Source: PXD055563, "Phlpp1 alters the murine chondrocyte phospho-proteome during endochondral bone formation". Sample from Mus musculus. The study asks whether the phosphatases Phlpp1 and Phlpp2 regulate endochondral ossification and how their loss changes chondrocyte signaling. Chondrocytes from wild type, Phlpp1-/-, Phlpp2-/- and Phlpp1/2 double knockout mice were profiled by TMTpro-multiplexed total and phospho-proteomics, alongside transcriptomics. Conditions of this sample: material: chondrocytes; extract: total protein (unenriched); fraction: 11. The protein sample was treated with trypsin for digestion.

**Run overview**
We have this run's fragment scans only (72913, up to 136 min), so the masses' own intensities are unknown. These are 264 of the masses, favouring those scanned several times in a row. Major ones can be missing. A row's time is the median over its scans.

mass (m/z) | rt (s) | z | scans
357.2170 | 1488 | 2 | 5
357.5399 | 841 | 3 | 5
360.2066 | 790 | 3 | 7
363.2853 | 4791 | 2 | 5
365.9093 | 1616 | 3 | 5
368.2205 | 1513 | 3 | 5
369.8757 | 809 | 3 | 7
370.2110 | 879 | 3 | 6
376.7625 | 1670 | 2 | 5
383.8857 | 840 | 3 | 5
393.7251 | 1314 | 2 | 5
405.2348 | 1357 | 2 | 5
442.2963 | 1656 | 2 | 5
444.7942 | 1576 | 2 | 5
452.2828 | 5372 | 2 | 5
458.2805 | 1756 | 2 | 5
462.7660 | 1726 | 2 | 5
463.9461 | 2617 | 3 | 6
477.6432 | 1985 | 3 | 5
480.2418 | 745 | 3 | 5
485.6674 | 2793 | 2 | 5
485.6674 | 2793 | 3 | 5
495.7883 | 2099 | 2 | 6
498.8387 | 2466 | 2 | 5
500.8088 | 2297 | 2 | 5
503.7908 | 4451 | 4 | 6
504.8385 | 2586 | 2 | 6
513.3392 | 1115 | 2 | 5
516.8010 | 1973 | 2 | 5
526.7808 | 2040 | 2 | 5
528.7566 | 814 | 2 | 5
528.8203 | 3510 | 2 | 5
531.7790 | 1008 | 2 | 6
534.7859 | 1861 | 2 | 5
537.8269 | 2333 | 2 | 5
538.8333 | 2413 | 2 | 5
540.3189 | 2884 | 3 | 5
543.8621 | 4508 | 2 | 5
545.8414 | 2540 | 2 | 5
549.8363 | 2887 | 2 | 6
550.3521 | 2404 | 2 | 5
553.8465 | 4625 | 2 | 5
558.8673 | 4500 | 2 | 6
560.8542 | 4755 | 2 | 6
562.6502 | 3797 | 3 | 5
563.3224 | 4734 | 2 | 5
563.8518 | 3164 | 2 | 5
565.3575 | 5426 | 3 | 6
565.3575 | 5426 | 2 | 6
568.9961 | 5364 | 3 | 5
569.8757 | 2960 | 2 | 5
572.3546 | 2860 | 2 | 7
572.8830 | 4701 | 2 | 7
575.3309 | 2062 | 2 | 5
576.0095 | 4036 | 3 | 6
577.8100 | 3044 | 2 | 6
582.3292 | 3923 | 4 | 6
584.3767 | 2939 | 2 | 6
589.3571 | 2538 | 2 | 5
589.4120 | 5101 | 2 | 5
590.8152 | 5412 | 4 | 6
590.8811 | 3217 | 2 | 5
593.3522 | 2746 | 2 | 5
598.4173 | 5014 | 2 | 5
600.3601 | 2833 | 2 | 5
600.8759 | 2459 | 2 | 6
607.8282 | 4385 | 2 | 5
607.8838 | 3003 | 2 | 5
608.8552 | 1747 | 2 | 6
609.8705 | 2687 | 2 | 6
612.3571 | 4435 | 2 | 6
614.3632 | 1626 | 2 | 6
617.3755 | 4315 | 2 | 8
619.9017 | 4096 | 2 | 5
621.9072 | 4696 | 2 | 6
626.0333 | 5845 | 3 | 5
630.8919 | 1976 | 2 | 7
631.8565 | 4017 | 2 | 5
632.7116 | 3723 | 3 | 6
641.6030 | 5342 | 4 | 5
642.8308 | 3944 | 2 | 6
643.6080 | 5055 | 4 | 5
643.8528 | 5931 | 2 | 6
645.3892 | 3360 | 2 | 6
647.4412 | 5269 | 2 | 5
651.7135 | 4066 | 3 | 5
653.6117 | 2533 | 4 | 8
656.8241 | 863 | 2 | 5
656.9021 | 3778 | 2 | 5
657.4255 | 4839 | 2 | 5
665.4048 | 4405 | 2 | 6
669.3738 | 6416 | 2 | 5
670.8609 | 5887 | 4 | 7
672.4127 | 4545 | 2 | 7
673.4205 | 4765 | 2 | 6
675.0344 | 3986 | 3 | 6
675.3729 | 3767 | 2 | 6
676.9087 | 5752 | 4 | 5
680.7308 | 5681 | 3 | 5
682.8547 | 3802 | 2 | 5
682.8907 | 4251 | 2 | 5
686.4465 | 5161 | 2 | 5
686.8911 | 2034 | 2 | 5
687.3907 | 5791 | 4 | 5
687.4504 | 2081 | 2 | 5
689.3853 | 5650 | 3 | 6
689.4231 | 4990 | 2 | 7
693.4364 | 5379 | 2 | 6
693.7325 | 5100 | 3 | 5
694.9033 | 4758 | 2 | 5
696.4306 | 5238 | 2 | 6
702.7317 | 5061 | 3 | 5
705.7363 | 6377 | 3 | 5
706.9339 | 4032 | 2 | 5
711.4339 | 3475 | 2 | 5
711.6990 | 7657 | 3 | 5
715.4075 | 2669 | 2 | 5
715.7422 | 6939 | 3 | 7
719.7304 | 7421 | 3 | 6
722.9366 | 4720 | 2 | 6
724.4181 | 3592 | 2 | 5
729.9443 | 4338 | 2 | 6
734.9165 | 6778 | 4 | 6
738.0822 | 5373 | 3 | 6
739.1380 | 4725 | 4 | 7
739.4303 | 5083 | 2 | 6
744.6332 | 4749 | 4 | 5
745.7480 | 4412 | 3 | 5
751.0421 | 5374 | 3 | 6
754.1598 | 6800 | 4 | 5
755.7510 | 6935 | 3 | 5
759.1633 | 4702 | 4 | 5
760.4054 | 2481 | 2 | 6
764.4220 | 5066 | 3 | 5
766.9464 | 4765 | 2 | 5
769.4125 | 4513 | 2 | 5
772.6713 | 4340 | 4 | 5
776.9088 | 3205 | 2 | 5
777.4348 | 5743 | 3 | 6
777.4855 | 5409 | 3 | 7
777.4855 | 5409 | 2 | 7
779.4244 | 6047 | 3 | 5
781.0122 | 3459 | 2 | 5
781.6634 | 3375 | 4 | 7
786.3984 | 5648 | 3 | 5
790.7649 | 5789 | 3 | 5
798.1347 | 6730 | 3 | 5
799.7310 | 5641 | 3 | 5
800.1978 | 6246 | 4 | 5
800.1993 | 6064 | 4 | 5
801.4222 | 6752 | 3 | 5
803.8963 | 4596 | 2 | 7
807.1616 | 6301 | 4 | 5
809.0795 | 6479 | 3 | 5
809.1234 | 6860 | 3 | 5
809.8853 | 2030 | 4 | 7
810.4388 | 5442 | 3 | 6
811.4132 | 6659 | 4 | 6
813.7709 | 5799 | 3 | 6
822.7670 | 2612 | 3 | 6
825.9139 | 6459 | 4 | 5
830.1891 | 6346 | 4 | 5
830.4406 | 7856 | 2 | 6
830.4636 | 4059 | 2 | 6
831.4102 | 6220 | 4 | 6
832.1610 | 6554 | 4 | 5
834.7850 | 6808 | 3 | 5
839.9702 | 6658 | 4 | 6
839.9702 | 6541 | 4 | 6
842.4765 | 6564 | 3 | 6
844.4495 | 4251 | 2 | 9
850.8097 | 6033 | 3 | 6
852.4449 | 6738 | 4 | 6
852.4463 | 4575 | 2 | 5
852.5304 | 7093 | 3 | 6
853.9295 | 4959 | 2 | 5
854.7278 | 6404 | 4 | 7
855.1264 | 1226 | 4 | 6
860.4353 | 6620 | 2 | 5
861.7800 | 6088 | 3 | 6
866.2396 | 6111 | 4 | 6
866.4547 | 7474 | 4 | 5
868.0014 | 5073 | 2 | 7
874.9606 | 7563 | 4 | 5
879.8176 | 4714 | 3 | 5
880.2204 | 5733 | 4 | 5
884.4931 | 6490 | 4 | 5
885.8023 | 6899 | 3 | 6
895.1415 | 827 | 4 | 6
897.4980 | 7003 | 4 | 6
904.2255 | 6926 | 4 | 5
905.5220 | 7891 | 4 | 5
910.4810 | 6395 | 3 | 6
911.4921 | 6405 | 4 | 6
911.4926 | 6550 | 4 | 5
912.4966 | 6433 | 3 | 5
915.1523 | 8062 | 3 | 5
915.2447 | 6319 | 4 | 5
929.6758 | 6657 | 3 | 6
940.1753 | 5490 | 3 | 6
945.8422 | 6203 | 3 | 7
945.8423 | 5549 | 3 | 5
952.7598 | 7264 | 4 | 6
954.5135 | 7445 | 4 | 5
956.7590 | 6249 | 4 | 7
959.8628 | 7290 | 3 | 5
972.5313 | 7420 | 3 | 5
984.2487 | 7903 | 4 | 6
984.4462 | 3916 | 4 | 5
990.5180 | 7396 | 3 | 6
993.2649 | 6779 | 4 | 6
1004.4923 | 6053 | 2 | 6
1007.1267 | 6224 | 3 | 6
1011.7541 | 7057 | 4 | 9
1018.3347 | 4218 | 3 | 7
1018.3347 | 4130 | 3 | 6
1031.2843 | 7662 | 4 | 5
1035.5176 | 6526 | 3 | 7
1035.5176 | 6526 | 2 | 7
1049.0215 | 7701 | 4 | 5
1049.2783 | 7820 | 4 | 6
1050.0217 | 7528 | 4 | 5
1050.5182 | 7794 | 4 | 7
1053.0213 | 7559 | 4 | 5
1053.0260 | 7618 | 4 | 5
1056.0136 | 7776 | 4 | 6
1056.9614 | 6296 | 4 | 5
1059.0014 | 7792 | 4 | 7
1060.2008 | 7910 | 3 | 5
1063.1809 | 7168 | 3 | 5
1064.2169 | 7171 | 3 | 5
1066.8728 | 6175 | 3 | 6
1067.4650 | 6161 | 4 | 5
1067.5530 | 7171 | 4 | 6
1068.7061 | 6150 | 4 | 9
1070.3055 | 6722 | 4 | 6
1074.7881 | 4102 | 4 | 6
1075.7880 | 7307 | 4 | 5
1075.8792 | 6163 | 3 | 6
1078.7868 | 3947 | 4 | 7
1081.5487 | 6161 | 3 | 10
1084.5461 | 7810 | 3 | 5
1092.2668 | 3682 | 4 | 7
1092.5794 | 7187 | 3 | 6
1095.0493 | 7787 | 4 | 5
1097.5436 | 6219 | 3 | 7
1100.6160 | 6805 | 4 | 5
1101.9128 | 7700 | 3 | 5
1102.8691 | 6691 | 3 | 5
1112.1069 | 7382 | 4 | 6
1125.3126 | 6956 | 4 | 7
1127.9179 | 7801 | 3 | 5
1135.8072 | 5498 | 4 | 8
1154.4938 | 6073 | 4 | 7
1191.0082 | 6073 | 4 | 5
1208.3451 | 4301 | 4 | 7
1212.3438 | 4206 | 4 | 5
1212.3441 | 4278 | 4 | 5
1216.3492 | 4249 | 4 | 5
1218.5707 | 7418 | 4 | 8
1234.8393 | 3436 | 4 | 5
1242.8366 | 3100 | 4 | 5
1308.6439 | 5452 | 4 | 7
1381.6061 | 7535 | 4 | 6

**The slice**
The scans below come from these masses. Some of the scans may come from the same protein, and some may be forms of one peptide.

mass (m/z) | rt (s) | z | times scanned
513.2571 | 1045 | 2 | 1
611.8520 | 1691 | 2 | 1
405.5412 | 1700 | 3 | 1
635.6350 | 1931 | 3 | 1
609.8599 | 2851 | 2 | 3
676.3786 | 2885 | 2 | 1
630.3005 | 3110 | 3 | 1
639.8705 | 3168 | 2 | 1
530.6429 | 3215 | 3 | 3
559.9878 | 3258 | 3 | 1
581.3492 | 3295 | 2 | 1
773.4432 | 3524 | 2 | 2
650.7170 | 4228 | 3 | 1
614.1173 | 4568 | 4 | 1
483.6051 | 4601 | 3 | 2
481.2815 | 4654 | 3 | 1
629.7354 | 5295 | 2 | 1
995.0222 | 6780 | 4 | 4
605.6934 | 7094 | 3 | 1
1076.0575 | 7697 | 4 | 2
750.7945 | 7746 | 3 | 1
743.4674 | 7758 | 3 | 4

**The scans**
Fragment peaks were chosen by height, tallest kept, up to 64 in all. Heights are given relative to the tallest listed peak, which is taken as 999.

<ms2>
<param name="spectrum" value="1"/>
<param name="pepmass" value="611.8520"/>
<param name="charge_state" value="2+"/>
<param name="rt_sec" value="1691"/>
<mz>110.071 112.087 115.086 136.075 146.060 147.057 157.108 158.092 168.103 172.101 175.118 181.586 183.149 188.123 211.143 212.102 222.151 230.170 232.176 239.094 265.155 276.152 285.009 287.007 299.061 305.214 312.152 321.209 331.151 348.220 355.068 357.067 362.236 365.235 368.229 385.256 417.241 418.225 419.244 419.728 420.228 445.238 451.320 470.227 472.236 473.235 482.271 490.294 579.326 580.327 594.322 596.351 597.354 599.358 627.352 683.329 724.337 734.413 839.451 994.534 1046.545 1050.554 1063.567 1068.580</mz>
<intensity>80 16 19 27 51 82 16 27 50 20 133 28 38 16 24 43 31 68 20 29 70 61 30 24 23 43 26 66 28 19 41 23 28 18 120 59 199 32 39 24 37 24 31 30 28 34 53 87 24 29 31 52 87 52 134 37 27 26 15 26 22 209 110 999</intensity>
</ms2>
Candidate sequences:
- [TMTpro]-GQHPNPLR [probable]
Protein: Platelet-activating factor acetylhydrolase IB subunit alpha1 (Pafah1b3, Q61205)
Annotation:
imm. H 110.07
imm. R-NH3 112.09
y1-H2O 157.11
y1-NH3 158.09
y1 175.12
whole tag 305.21
b1 362.24
y3-NH3 368.23
y3 385.26
b5++ 419.73
y4-NH3 482.27
b2 490.29
y5-NH3 579.33
y5 596.35
a3 599.36
b3 627.35

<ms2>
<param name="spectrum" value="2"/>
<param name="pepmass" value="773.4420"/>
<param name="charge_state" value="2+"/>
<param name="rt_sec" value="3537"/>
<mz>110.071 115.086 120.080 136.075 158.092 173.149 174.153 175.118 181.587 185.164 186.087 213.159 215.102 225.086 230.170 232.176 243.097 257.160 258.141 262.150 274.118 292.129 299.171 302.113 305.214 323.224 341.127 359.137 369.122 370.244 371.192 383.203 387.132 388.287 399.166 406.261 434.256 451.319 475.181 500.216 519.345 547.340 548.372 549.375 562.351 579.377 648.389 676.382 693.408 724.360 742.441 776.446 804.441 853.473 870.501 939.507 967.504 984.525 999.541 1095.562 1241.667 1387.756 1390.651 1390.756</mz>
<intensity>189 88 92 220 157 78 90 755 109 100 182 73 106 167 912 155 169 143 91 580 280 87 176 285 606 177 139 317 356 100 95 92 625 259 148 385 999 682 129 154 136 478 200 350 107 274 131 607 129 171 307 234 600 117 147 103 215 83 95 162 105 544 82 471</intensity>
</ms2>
Candidate sequences:
- [TMTpro]-ELEQYQK[TMTpro] [confident]
Protein: High mobility group protein 20A (Hmg20a, Q9DC33)
Annotation:
imm. Y 136.08
whole tag 305.21
int(LEQ) 371.19
a1 406.26
b1 434.26
y1 451.32
a2 519.35
b2 547.34
y2-NH3 562.35
y2 579.38
a3 648.39
b3 676.38
y3 742.44
a4 776.45
b4 804.44
y4-NH3 853.47
y4 870.50
a5 939.51
b5 967.50
y5 999.54
b6 1095.56

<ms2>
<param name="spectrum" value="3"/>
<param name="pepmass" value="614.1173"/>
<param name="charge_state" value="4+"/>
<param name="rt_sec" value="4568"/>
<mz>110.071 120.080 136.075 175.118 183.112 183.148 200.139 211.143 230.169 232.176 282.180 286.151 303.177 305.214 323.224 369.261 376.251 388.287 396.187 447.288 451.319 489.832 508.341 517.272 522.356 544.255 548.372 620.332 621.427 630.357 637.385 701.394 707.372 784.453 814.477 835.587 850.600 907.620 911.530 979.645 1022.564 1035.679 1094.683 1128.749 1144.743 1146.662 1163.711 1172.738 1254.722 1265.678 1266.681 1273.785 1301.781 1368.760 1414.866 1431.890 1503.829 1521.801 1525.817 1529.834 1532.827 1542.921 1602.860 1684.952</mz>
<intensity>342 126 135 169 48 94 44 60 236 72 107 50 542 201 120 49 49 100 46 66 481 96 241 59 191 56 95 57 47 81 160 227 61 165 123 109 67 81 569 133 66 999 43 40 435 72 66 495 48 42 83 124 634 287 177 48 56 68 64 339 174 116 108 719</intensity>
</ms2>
Candidate sequences:
- [TMTpro]-K[TMTpro]VAAGHELQPLAIVDQR [confident]
Protein: Gap junction alpha-1 protein (Gja1, P23242)
Annotation:
imm. H 110.07
y1 175.12
int(PL-CO) 183.15
int(PL) 211.14
int(PLA) 282.18
y2-NH3 286.15
y2 303.18
whole tag 305.21
b1++ 369.26
b4++ 489.83
y4 517.27
y5 630.36
y6 701.39
y7 814.48
b3 907.62
y8 911.53
y9-NH3 1022.56
b5 1035.68
a6 1144.74
b6 1172.74
a7 1273.79
b7 1301.78
b8 1414.87
b9 1542.92

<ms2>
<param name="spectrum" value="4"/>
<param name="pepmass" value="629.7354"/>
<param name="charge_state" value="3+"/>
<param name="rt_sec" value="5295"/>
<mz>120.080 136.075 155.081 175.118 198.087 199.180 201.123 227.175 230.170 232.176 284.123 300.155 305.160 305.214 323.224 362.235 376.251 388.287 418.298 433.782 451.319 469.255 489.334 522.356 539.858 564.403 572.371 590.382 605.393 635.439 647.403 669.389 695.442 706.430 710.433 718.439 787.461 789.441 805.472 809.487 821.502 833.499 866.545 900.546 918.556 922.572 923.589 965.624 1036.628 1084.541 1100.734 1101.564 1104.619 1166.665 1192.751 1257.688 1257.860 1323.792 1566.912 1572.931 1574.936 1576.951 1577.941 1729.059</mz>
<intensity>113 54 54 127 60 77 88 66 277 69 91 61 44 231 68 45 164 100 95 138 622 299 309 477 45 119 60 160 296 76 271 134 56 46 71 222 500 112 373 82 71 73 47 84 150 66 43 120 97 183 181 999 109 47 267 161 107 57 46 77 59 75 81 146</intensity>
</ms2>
Candidate sequences:
- [TMTpro]-K[TMTpro]EVLNMLK[TMTpro] [confident]
Protein: Golgi apparatus protein 1 (Glg1, Q61543)
Annotation:
whole tag 305.21
b2++ 433.78
y1 451.32
b4++ 539.86
y2 564.40
y3 695.44
b7-NH3++ 710.43
y4 809.49
y5 922.57
b3 965.62
b5 1192.75
b6 1323.79

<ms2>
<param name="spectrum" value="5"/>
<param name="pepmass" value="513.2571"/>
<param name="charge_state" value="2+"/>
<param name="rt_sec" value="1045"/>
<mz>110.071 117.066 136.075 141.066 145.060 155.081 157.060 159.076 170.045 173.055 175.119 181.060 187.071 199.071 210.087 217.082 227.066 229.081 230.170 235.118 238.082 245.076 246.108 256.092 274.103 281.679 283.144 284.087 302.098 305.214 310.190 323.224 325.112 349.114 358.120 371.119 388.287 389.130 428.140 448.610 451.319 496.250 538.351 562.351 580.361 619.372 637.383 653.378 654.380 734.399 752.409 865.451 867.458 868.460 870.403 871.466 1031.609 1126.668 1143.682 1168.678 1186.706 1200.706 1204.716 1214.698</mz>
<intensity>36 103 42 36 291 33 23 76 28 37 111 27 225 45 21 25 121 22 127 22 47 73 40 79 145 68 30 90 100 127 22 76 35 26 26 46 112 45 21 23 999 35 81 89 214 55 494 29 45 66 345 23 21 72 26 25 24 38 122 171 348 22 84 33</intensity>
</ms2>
Candidate sequences:
- SGEDGEK[TMTpro] [confident]
Protein: Matrin-3 (Matr3, Q8K310)
Annotation:
a2 117.07
b2 145.06
int(GE-CO) 159.08
int(DG) 173.06
int(GE) 187.07
int(ED-CO) 217.08
int(ED-H2O) 227.07
int(ED) 245.08
a3 246.11
b3-H2O 256.09
b3 274.10
int(GED-H2O) 284.09
int(GED) 302.10
whole tag 305.21
b4-H2O 371.12
b4 389.13
b5-H2O 428.14
y1 451.32
y2-H2O 562.35
y2 580.36
y3-H2O 619.37
y3 637.38
y4-H2O 734.40
y4 752.41

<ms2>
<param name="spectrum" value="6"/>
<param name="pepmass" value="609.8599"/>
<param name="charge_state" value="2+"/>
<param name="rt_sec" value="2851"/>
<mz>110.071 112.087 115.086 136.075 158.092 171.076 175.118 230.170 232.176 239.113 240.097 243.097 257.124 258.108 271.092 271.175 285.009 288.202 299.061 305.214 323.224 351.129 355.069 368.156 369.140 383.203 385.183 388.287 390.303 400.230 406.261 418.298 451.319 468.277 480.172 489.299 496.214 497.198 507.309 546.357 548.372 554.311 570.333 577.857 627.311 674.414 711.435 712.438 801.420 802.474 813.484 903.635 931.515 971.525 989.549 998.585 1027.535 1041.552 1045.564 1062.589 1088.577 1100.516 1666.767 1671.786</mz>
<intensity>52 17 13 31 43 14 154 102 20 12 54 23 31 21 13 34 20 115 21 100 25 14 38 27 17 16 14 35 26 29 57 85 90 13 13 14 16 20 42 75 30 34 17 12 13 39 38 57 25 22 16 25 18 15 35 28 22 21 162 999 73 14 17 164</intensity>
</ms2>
Candidate sequences:
- [TMTpro]-LQQQELR [confident]
Protein: Kinesin-like protein KIF2A (Kif2a, P28740)
Annotation:
imm. R-NH3 112.09
y1-NH3 158.09
y1 175.12
y2-NH3 271.18
y2 288.20
whole tag 305.21
a1 390.30
b1 418.30
b2 546.36
b3 674.41
y6 801.42
b4 802.47
b5 931.52

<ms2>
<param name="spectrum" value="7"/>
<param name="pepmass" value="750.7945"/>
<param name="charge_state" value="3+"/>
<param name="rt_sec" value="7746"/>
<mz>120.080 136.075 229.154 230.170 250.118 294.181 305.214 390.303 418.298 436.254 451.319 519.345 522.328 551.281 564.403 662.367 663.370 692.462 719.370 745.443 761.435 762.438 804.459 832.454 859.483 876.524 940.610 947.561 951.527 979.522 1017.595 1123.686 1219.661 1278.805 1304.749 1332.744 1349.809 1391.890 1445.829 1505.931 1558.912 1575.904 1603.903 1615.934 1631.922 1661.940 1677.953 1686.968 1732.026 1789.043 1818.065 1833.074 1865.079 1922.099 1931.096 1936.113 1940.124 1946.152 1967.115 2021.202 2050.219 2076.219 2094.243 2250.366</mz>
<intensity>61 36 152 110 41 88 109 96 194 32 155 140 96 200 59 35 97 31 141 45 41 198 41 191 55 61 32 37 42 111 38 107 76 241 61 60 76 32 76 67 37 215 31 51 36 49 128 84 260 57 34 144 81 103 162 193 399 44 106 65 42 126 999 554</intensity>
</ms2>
Candidate sequences: none found

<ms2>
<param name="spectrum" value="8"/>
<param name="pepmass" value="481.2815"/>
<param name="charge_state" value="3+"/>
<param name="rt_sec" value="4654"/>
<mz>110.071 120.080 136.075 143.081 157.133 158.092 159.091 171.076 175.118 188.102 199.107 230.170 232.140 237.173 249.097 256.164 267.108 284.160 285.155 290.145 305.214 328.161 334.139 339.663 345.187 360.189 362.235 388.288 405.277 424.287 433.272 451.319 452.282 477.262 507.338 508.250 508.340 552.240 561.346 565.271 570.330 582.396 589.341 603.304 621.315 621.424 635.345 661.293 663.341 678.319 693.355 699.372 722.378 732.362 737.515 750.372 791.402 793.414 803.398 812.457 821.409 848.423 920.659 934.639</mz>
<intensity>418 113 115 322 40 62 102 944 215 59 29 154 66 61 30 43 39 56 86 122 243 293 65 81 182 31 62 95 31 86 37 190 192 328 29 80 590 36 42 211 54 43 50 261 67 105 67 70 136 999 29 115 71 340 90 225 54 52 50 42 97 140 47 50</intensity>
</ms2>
Candidate sequences:
- [TMTpro]-GDWSALGK[TMTpro] [confident]
Protein: Gap junction alpha-1 protein (Gja1, P23242)
Annotation:
imm. W 159.09
whole tag 305.21
b1 362.24
y1 451.32
b2 477.26
y2 508.34
y3 621.42
a3 635.35
b3 663.34
a4 722.38
b4-H2O 732.36
b4 750.37
a5 793.41
b5-H2O 803.40
b5 821.41

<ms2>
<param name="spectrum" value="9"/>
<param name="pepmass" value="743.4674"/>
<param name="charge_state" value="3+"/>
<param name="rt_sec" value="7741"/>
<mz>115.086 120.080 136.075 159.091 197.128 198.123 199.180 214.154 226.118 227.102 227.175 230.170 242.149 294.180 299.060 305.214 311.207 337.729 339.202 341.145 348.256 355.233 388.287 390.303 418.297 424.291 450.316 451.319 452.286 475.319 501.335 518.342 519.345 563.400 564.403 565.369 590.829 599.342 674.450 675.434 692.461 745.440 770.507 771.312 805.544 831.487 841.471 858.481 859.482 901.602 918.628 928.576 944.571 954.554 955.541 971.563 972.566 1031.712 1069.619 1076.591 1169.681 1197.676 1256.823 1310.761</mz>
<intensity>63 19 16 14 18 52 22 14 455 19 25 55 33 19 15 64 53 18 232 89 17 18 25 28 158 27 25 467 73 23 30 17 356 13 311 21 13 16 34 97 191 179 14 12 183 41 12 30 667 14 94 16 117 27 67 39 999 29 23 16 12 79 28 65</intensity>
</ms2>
Candidate sequences:
- [TMTpro]-ITPENLPQILLQLK[TMTpro] [confident]
Protein: Matrin-3 (Matr3, Q8K310)
Annotation:
int(PQ-CO) 198.12
int(IL-CO) 199.18
int(QI-CO) 214.15
int(PQ) 226.12
int(PE) 227.10
int(IL) 227.18
int(QI) 242.15
whole tag 305.21
int(LPQ) 339.20
int(PEN) 341.15
int(QIL) 355.23
a1 390.30
b1 418.30
y1 451.32
int(LPQI) 452.29
b2-H2O 501.34
b2 519.35
y2 564.40
int(PQILL) 565.37
y3-H2O 674.45
y3-NH3 675.43
y3 692.46
b4 745.44
y4 805.54
a5 831.49
b5-H2O 841.47
b5 859.48
y5-NH3 901.60
y5 918.63
a6 944.57
b6-H2O 954.55
b6-NH3 955.54
b6 972.57
y6 1031.71
b7 1069.62
a8 1169.68
b8 1197.68
y8 1256.82
b9 1310.76

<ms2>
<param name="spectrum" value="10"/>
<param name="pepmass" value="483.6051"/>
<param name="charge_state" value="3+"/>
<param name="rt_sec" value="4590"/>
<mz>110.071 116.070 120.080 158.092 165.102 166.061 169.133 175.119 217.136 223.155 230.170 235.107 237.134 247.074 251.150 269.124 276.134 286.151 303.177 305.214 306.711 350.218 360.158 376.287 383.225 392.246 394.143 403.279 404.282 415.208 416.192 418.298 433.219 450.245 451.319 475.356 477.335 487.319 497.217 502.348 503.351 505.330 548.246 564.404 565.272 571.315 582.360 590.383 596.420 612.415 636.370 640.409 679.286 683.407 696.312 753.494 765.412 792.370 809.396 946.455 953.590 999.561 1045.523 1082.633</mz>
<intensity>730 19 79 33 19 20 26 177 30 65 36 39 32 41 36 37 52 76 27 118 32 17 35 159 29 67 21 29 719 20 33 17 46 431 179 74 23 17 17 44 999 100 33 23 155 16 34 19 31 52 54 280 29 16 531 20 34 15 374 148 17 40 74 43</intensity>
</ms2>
Candidate sequences:
- [TMTpro]-VVHIMDFQR [confident]
Protein: Matrin-3 (Matr3, Q8K310)
Annotation:
imm. H 110.07
imm. F 120.08
y1-NH3 158.09
y1 175.12
int(HI-CO) 223.16
int(VH) 237.13
int(MD) 247.07
int(HI) 251.15
int(FQ) 276.13
y2-NH3 286.15
y2 303.18
whole tag 305.21
int(VHI) 350.22
int(IMD) 360.16
a1 376.29
int(MDF) 394.14
b1 404.28
y3-NH3 433.22
y3 450.25
a2 475.36
int(HIMD) 497.22
b2 503.35
y4-NH3 548.25
y4 565.27
a3 612.42
b3 640.41
y5-NH3 679.29
y5 696.31
b4 753.49
y6-NH3 792.37
y6 809.40
y7 946.46
b6 999.56
y8 1045.52

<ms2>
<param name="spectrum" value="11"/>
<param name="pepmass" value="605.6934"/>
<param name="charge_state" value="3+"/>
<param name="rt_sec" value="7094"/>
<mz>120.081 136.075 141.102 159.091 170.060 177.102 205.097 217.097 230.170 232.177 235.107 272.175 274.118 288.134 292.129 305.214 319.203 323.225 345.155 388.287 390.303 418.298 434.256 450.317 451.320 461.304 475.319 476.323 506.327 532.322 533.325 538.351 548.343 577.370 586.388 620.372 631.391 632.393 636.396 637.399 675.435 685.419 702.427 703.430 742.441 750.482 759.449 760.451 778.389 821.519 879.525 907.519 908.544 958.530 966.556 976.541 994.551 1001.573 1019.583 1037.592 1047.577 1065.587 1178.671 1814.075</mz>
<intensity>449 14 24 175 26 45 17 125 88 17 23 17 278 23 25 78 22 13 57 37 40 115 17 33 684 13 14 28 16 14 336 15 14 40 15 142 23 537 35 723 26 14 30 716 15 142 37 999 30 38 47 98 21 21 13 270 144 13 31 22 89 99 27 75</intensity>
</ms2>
Candidate sequences:
- [TMTpro]-IDVAGFSALWK[TMTpro] [confident]
Protein: Peflin (Pef1, Q8BFY6)
Annotation:
imm. F 120.08
imm. W 159.09
int(GF-CO) 177.10
int(GF) 205.10
int(FS-H2O) 217.10
int(FS) 235.11
int(GFS-H2O) 274.12
int(GFS) 292.13
whole tag 305.21
y2++ 319.20
a1 390.30
b1 418.30
y1 451.32
b2 533.33
y2-NH3 620.37
b3 632.39
y2 637.40
a4 675.44
b4-H2O 685.42
b4 703.43
b5-H2O 742.44
y3 750.48
b5 760.45
y4 821.52
a6 879.53
b6 907.52
y5 908.54
a7 966.56
b7-H2O 976.54
b7 994.55
a8 1037.59
b8-H2O 1047.58
b8 1065.59
b9 1178.67

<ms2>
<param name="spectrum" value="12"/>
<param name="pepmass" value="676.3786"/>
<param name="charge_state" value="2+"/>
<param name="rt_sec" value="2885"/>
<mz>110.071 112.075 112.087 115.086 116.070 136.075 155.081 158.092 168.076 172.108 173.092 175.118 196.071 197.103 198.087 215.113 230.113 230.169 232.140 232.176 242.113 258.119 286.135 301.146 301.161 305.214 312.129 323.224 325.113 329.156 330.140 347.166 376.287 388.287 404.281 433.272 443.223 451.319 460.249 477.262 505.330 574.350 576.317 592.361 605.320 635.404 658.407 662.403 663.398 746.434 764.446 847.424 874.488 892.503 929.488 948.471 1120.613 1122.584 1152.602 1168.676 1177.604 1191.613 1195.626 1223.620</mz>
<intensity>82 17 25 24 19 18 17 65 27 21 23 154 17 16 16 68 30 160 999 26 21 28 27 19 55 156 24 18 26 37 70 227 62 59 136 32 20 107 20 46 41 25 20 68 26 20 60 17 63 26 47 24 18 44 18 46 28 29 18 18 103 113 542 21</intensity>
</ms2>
Candidate sequences:
- [TMTpro]-VTSATQLN[Deamidated]GR [confident]
Protein: Protein LSM14 homolog B (Lsm14b, Q8CGC4)
Annotation:
imm. R-NH3 112.09
int(AT-H2O) 155.08
y1-NH3 158.09
int(AT) 173.09
y1 175.12
y2-NH3 215.11
int(TQ) 230.11
y2 232.14
whole tag 305.21
y3-H2O 329.16
y3-NH3 330.14
y3 347.17
a1 376.29
b1 404.28
y4-NH3 443.22
y4 460.25
b2 505.33
b3-H2O 574.35
b3 592.36
a4 635.40
b4 663.40
b5-H2O 746.43
b5 764.45
y8 847.42
b6-H2O 874.49
b6 892.50
y9 948.47
b8 1120.61

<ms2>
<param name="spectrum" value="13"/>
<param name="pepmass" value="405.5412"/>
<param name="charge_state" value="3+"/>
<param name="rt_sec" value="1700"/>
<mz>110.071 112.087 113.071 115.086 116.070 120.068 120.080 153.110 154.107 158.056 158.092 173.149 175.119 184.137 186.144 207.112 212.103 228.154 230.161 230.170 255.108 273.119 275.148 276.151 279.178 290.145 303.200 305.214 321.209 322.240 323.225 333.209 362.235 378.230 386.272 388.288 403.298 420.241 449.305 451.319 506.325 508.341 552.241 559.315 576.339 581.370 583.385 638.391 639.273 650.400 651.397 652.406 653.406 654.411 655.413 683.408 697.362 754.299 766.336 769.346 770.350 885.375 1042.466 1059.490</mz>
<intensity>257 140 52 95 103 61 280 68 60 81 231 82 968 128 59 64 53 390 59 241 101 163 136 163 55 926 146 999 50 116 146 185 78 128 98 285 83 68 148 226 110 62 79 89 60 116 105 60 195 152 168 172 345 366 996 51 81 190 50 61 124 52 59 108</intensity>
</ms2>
Candidate sequences:
- [TMTpro]-RDSFDDR [confident]
Protein: Matrin-3 (Matr3, Q8K310)
Annotation:
imm. R-NH3 112.09
imm. F 120.08
y1-NH3 158.09
y1 175.12
y2-NH3 273.12
y2 290.15
whole tag 305.21
y4 552.24
b2-NH3 559.32
b2 576.34
y5 639.27
y6 754.30

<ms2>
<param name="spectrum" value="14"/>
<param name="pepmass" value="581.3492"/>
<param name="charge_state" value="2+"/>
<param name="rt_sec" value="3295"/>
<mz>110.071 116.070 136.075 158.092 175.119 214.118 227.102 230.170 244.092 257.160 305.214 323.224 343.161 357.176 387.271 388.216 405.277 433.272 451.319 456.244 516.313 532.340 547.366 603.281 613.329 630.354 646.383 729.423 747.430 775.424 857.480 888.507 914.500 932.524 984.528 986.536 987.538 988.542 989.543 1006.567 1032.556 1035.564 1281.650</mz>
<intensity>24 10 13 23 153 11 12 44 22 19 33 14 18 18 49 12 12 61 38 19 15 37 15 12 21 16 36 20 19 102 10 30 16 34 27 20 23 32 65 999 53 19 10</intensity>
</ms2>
Candidate sequences:
- [TMTpro]-QVNELVR [confident]
Protein: Platelet-activating factor acetylhydrolase IB subunit alpha1 (Pafah1b3, Q61205)
Annotation:
y1-NH3 158.09
y1 175.12
y2-NH3 257.16
whole tag 305.21
int(VNE) 343.16
int(NEL) 357.18
y3 387.27
a1 405.28
b1 433.27
int(VNEL) 456.24
y4 516.31
b2 532.34
y5-NH3 613.33
y5 630.35
b3 646.38
y6 729.42
a4 747.43
b4 775.42
b5 888.51

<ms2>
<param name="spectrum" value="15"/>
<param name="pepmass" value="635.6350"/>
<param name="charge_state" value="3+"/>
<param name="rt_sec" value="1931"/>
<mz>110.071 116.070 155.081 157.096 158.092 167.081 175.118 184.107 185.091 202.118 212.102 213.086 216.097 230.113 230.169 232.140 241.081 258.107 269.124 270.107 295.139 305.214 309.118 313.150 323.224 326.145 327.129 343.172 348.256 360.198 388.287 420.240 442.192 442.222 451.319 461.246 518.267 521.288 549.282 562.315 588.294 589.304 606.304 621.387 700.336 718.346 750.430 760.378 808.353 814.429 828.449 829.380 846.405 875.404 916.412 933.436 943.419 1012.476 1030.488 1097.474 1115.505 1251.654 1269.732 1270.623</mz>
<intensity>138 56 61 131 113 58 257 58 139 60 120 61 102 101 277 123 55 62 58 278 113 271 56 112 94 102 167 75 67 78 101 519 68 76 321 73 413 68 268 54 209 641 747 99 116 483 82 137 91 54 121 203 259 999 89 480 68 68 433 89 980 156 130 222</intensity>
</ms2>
Candidate sequences:
- [TMTpro]-DEGPGDPSQEAGTQGR [confident]
Protein: Opioid growth factor receptor (Ogfr, Q99PG2)
Annotation:
int(GP) 155.08
int(PS-CO) 157.10
y1-NH3 158.09
int(PS-H2O) 167.08
y1 175.12
int(PS) 185.09
int(TQ-CO) 202.12
int(GPG) 212.10
int(DP) 213.09
int(SQ) 216.10
int(TQ) 230.11
y2 232.14
int(QE) 258.11
int(PGD) 270.11
int(PSQ-H2O) 295.14
whole tag 305.21
int(PSQ) 313.15
int(GPGD) 327.13
y3-NH3 343.17
y3 360.20
b1 420.24
int(PSQE) 442.19
y4 461.25
y5 518.27
a2 521.29
b2 549.28
b3-H2O 588.29
y6 589.30
b3 606.30
y7-H2O 700.34
y7 718.35
b5 760.38
y8-NH3 829.38
y8 846.41
b6 875.40
y9-NH3 916.41
y9 933.44
y10-H2O 1012.48
y10 1030.49

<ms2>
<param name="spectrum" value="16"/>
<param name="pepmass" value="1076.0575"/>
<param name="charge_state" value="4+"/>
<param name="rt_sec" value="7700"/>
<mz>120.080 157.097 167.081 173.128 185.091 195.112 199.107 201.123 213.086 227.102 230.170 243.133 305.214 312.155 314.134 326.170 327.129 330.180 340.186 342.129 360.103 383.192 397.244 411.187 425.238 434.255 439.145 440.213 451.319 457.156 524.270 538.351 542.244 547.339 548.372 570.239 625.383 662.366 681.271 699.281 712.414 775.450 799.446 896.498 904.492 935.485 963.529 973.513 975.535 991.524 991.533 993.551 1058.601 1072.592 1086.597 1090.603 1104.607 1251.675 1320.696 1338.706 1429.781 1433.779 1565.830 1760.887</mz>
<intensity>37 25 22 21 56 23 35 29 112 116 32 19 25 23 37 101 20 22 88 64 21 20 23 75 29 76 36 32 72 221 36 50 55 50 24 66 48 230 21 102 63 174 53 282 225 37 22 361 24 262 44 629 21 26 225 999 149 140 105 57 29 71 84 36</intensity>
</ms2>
Candidate sequences:
- [TMTpro]-EIDLESIFSLNPDLVPDEDIEPSPELPPPSSSSK[TMTpro] [confident]
Protein: Kinesin-like protein KIF2A (Kif2a, P28740)
Annotation:
imm. F 120.08
int(PS-CO) 157.10
int(PS-H2O) 167.08
int(SI-CO) 173.13
int(PS) 185.09
int(PP) 195.11
int(EP-CO) 199.11
int(SI) 201.12
int(PD) 213.09
int(EP) 227.10
int(LE) 243.13
whole tag 305.21
int(VPD) 312.16
int(EPS) 314.13
int(PDL) 326.17
int(NPD) 327.13
int(IEP) 340.19
int(PDE) 342.13
int(DED) 360.10
int(EPSP) 411.19
int(PDLV) 425.24
b1 434.26
int(LNPD) 440.21
y1 451.32
int(PDED) 457.16
int(PSPEL) 524.27
y2 538.35
b2 547.34
int(PDEDI) 570.24
y3 625.38
b3 662.37
int(PDEDIE) 699.28
y4 712.41
b4 775.45
y5 799.45
y6 896.50
b5 904.49
a6 963.53
b6-H2O 973.51
y7-H2O 975.54
b6 991.52
y7 993.55
y8-H2O 1072.59
b7-H2O 1086.60
y8 1090.60
b7 1104.61
b8 1251.68
b9-H2O 1320.70
b9 1338.71
y11 1429.78
b10-H2O 1433.78
b11 1565.83
b13-NH3 1760.89

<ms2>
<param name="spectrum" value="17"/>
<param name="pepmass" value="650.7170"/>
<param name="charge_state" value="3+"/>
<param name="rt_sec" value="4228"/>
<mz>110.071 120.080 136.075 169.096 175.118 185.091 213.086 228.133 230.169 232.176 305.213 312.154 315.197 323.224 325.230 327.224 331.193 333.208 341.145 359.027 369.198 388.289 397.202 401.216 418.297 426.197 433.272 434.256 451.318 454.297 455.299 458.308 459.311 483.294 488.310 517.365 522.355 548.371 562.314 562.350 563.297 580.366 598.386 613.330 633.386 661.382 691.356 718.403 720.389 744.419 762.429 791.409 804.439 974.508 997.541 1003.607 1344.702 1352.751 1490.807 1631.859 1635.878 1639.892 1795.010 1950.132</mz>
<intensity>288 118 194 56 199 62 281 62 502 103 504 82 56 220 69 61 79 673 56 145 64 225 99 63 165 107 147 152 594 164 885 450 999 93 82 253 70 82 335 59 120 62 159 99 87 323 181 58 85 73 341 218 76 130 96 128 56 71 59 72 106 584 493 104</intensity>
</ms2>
Candidate sequences:
- [TMTpro]-EELDK[TMTpro]EFK[TMTpro] [probable]
Protein: Protein LSM14 homolog B (Lsm14b, Q8CGC4)
Annotation:
imm. F 120.08
whole tag 305.21
b1 434.26
y1 451.32
b2 563.30
y4++ 580.37
y2 598.39
b4 791.41
b6 1352.75
parent 1950.13

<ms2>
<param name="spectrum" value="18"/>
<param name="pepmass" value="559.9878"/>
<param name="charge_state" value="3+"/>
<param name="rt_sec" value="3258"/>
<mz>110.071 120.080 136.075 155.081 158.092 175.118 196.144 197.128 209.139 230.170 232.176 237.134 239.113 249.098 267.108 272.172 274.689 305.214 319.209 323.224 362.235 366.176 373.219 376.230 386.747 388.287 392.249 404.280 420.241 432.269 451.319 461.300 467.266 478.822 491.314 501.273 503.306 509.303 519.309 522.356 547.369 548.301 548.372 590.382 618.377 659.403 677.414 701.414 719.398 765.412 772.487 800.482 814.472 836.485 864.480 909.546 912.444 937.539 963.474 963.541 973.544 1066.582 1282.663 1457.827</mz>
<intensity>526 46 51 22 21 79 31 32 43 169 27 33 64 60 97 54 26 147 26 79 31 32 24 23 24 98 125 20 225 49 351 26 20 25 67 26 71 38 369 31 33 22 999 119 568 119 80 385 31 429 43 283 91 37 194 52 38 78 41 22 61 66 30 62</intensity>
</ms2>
Candidate sequences:
- [TMTpro]-DVVM[Oxidation]VHEPK[TMTpro] [confident]
Protein: Kinesin-like protein KIF2A (Kif2a, P28740)
Annotation:
imm. H 110.07
int(VH-CO) 209.14
int(VH) 237.13
int(HE-CO) 239.11
int(HE-H2O) 249.10
int(HE) 267.11
y2++ 274.69
whole tag 305.21
int(VHE) 366.18
a1 392.25
b1 420.24
y1 451.32
a2 491.31
b6++ 501.27
b2 519.31
y2 548.37
a3 590.38
b3 618.38
y3-H2O 659.40
y3 677.41
b4-CH4SO 701.41
b4 765.41
b5-CH4SO 800.48
y4 814.47
a5 836.49
b5 864.48
b6-CH4SO 937.54
b7-CH4SO 1066.58

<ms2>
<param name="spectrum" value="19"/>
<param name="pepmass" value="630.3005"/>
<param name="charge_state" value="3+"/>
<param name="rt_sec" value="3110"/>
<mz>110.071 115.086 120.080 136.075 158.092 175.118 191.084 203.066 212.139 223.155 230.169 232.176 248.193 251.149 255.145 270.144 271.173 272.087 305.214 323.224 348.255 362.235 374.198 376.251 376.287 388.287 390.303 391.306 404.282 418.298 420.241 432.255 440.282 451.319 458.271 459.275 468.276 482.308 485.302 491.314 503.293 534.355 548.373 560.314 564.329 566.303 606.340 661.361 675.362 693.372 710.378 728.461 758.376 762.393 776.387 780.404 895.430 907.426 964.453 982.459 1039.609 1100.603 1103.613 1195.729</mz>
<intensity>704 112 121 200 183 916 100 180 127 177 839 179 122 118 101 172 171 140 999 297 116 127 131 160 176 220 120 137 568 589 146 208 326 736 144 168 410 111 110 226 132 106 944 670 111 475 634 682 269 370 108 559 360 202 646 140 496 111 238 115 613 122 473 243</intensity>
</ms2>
Candidate sequences:
- [TMTpro]-VSDSSDSMDTGAGSIR [confident]
Protein: ATPase inhibitor, mitochondrial (Atp5if1, O35143)
Annotation:
y1-NH3 158.09
y1 175.12
y2-NH3 271.17
whole tag 305.21
a1 376.29
b1 404.28
y4 432.26
b2 491.31
y5 503.29
y6 560.31
b3 606.34
y7 661.36
b4-H2O 675.36
b4 693.37
y8-H2O 758.38
b5-H2O 762.39
y8 776.39
b5 780.40
b6 895.43
y9 907.43
b7-H2O 964.45
b7 982.46

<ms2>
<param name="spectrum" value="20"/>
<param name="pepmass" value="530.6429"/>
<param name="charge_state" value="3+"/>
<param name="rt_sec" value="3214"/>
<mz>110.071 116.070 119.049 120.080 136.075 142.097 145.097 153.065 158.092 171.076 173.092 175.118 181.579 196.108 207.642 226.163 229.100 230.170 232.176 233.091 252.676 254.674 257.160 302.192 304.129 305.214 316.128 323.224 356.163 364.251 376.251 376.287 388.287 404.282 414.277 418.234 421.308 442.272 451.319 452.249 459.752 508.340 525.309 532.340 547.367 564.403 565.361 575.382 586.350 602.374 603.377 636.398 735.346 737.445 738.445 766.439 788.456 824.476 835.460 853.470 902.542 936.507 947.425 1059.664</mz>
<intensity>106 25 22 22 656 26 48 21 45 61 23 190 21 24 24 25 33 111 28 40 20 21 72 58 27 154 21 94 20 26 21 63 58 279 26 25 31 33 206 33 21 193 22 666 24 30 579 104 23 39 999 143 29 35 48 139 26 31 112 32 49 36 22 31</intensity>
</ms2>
Candidate sequences:
- [TMTpro]-VQAYSTAGGK[TMTpro] [confident]
Protein: Gap junction alpha-1 protein (Gja1, P23242)
Annotation:
imm. Y 136.08
int(TA-CO) 145.10
int(TA) 173.09
y1++ 226.16
y2++ 254.67
whole tag 305.21
a1 376.29
b1 404.28
y1 451.32
y2 508.34
b2 532.34
y3 565.36
a3 575.38
b3-NH3 586.35
b3 603.38
y4 636.40
y5 737.45
a4 738.45
b4 766.44
y6 824.48
b5-H2O 835.46
b5 853.47
b6-H2O 936.51

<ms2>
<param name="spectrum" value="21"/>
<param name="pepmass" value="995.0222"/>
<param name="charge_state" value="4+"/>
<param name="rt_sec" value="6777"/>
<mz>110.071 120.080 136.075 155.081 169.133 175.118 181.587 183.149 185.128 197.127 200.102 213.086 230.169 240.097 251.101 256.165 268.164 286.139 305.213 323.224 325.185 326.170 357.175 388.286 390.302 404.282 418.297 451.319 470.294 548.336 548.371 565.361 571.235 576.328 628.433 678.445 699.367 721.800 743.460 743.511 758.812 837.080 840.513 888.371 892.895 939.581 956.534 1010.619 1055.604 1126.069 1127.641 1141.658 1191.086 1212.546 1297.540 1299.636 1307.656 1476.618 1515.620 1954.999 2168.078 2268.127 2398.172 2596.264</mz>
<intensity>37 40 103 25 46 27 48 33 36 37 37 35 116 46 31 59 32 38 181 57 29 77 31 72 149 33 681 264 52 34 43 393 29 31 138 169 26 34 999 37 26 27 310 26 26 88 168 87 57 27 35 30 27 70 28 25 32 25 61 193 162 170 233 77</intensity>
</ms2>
Candidate sequences: unknown

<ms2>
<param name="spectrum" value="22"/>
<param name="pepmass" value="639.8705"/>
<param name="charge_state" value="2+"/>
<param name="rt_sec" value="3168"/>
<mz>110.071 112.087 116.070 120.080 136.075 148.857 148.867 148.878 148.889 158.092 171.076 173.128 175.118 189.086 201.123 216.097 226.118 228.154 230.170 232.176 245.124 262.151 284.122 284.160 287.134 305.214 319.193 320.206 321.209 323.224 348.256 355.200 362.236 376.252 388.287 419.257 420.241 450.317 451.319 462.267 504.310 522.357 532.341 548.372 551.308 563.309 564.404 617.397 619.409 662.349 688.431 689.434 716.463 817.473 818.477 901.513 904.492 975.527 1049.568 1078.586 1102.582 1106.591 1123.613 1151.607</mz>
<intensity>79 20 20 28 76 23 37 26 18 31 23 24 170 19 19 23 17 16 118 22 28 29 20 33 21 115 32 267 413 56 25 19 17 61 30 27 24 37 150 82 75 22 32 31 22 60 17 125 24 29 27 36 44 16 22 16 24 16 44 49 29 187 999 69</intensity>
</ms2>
Candidate sequences:
- [TMTpro]-AQLAETVSR [confident]
Protein: Histone deacetylase complex subunit SAP30L (Sap30l, Q5SQF8)
Annotation:
imm. R-NH3 112.09
y1-NH3 158.09
y1 175.12
y2-NH3 245.12
y2 262.15
whole tag 305.21
a1 348.26
b1 376.25
y4 462.27
b2 504.31
b3 617.40
y6 662.35
b4 688.43
b5 817.47

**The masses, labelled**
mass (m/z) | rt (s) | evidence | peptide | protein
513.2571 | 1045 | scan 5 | SGEDGEK[TMTpro] | Matr3
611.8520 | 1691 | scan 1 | [TMTpro]-GQHPNPLR | Pafah1b3
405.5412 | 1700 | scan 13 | [TMTpro]-RDSFDDR | Matr3
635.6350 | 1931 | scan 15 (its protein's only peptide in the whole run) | [TMTpro]-DEGPGDPSQEAGTQGR | Ogfr (rests on one peptide)
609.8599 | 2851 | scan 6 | [TMTpro]-LQQQELR | Kif2a
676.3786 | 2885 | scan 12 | [TMTpro]-VTSATQLN[Deamidated]GR | Lsm14b
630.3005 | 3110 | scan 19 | [TMTpro]-VSDSSDSMDTGAGSIR | Atp5if1
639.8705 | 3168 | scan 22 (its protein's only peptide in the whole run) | [TMTpro]-AQLAETVSR | Sap30l (rests on one peptide)
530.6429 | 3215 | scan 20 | [TMTpro]-VQAYSTAGGK[TMTpro] | Gja1
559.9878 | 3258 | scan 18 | [TMTpro]-DVVM[Oxidation]VHEPK[TMTpro] | Kif2a
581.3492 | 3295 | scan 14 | [TMTpro]-QVNELVR | Pafah1b3
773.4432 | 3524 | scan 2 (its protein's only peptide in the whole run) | [TMTpro]-ELEQYQK[TMTpro] | Hmg20a (rests on one peptide)
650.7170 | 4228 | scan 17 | [TMTpro]-EELDK[TMTpro]EFK[TMTpro] | Lsm14b
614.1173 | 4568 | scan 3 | [TMTpro]-K[TMTpro]VAAGHELQPLAIVDQR | Gja1
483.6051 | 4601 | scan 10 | [TMTpro]-VVHIMDFQR | Matr3
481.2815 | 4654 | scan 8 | [TMTpro]-GDWSALGK[TMTpro] | Gja1
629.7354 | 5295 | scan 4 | [TMTpro]-K[TMTpro]EVLNMLK[TMTpro] | Glg1
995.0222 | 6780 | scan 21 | not assigned | -
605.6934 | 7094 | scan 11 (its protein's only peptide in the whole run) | [TMTpro]-IDVAGFSALWK[TMTpro] | Pef1 (rests on one peptide)
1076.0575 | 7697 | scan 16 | [TMTpro]-EIDLESIFSLNPDLVPDEDIEPSPELPPPSSSSK[TMTpro] | Kif2a
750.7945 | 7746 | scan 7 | not assigned | -
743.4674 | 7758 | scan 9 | [TMTpro]-ITPENLPQILLQLK[TMTpro] | Matr3

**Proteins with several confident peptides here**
- Scans 1 and 14: 2 peptides of Platelet-activating factor acetylhydrolase IB subunit alpha1 (Pafah1b3, Q61205). These scans cover residues 143-150 and 155-161 of its 232 residues.
- Scans 3, 8 and 20: 3 peptides of Gap junction alpha-1 protein (Gja1, P23242). These scans cover residues 2-9, 14-23 and 346-362 of its 382 residues.
- Scans 5, 9, 10 and 13: 4 peptides of Matrin-3 (Matr3, Q8K310). These scans cover residues 133-146, 186-192, 399-407 and 630-636 of its 846 residues.
- Scans 6, 16 and 18: 3 peptides of Kinesin-like protein KIF2A (Kif2a, P28740). These scans cover residues 53-86, 174-180 and 251-259 of its 705 residues.
- Scans 12 and 17: 2 peptides of Protein LSM14 homolog B (Lsm14b, Q8CGC4). These scans cover residues 179-188 and 265-272 of its 385 residues.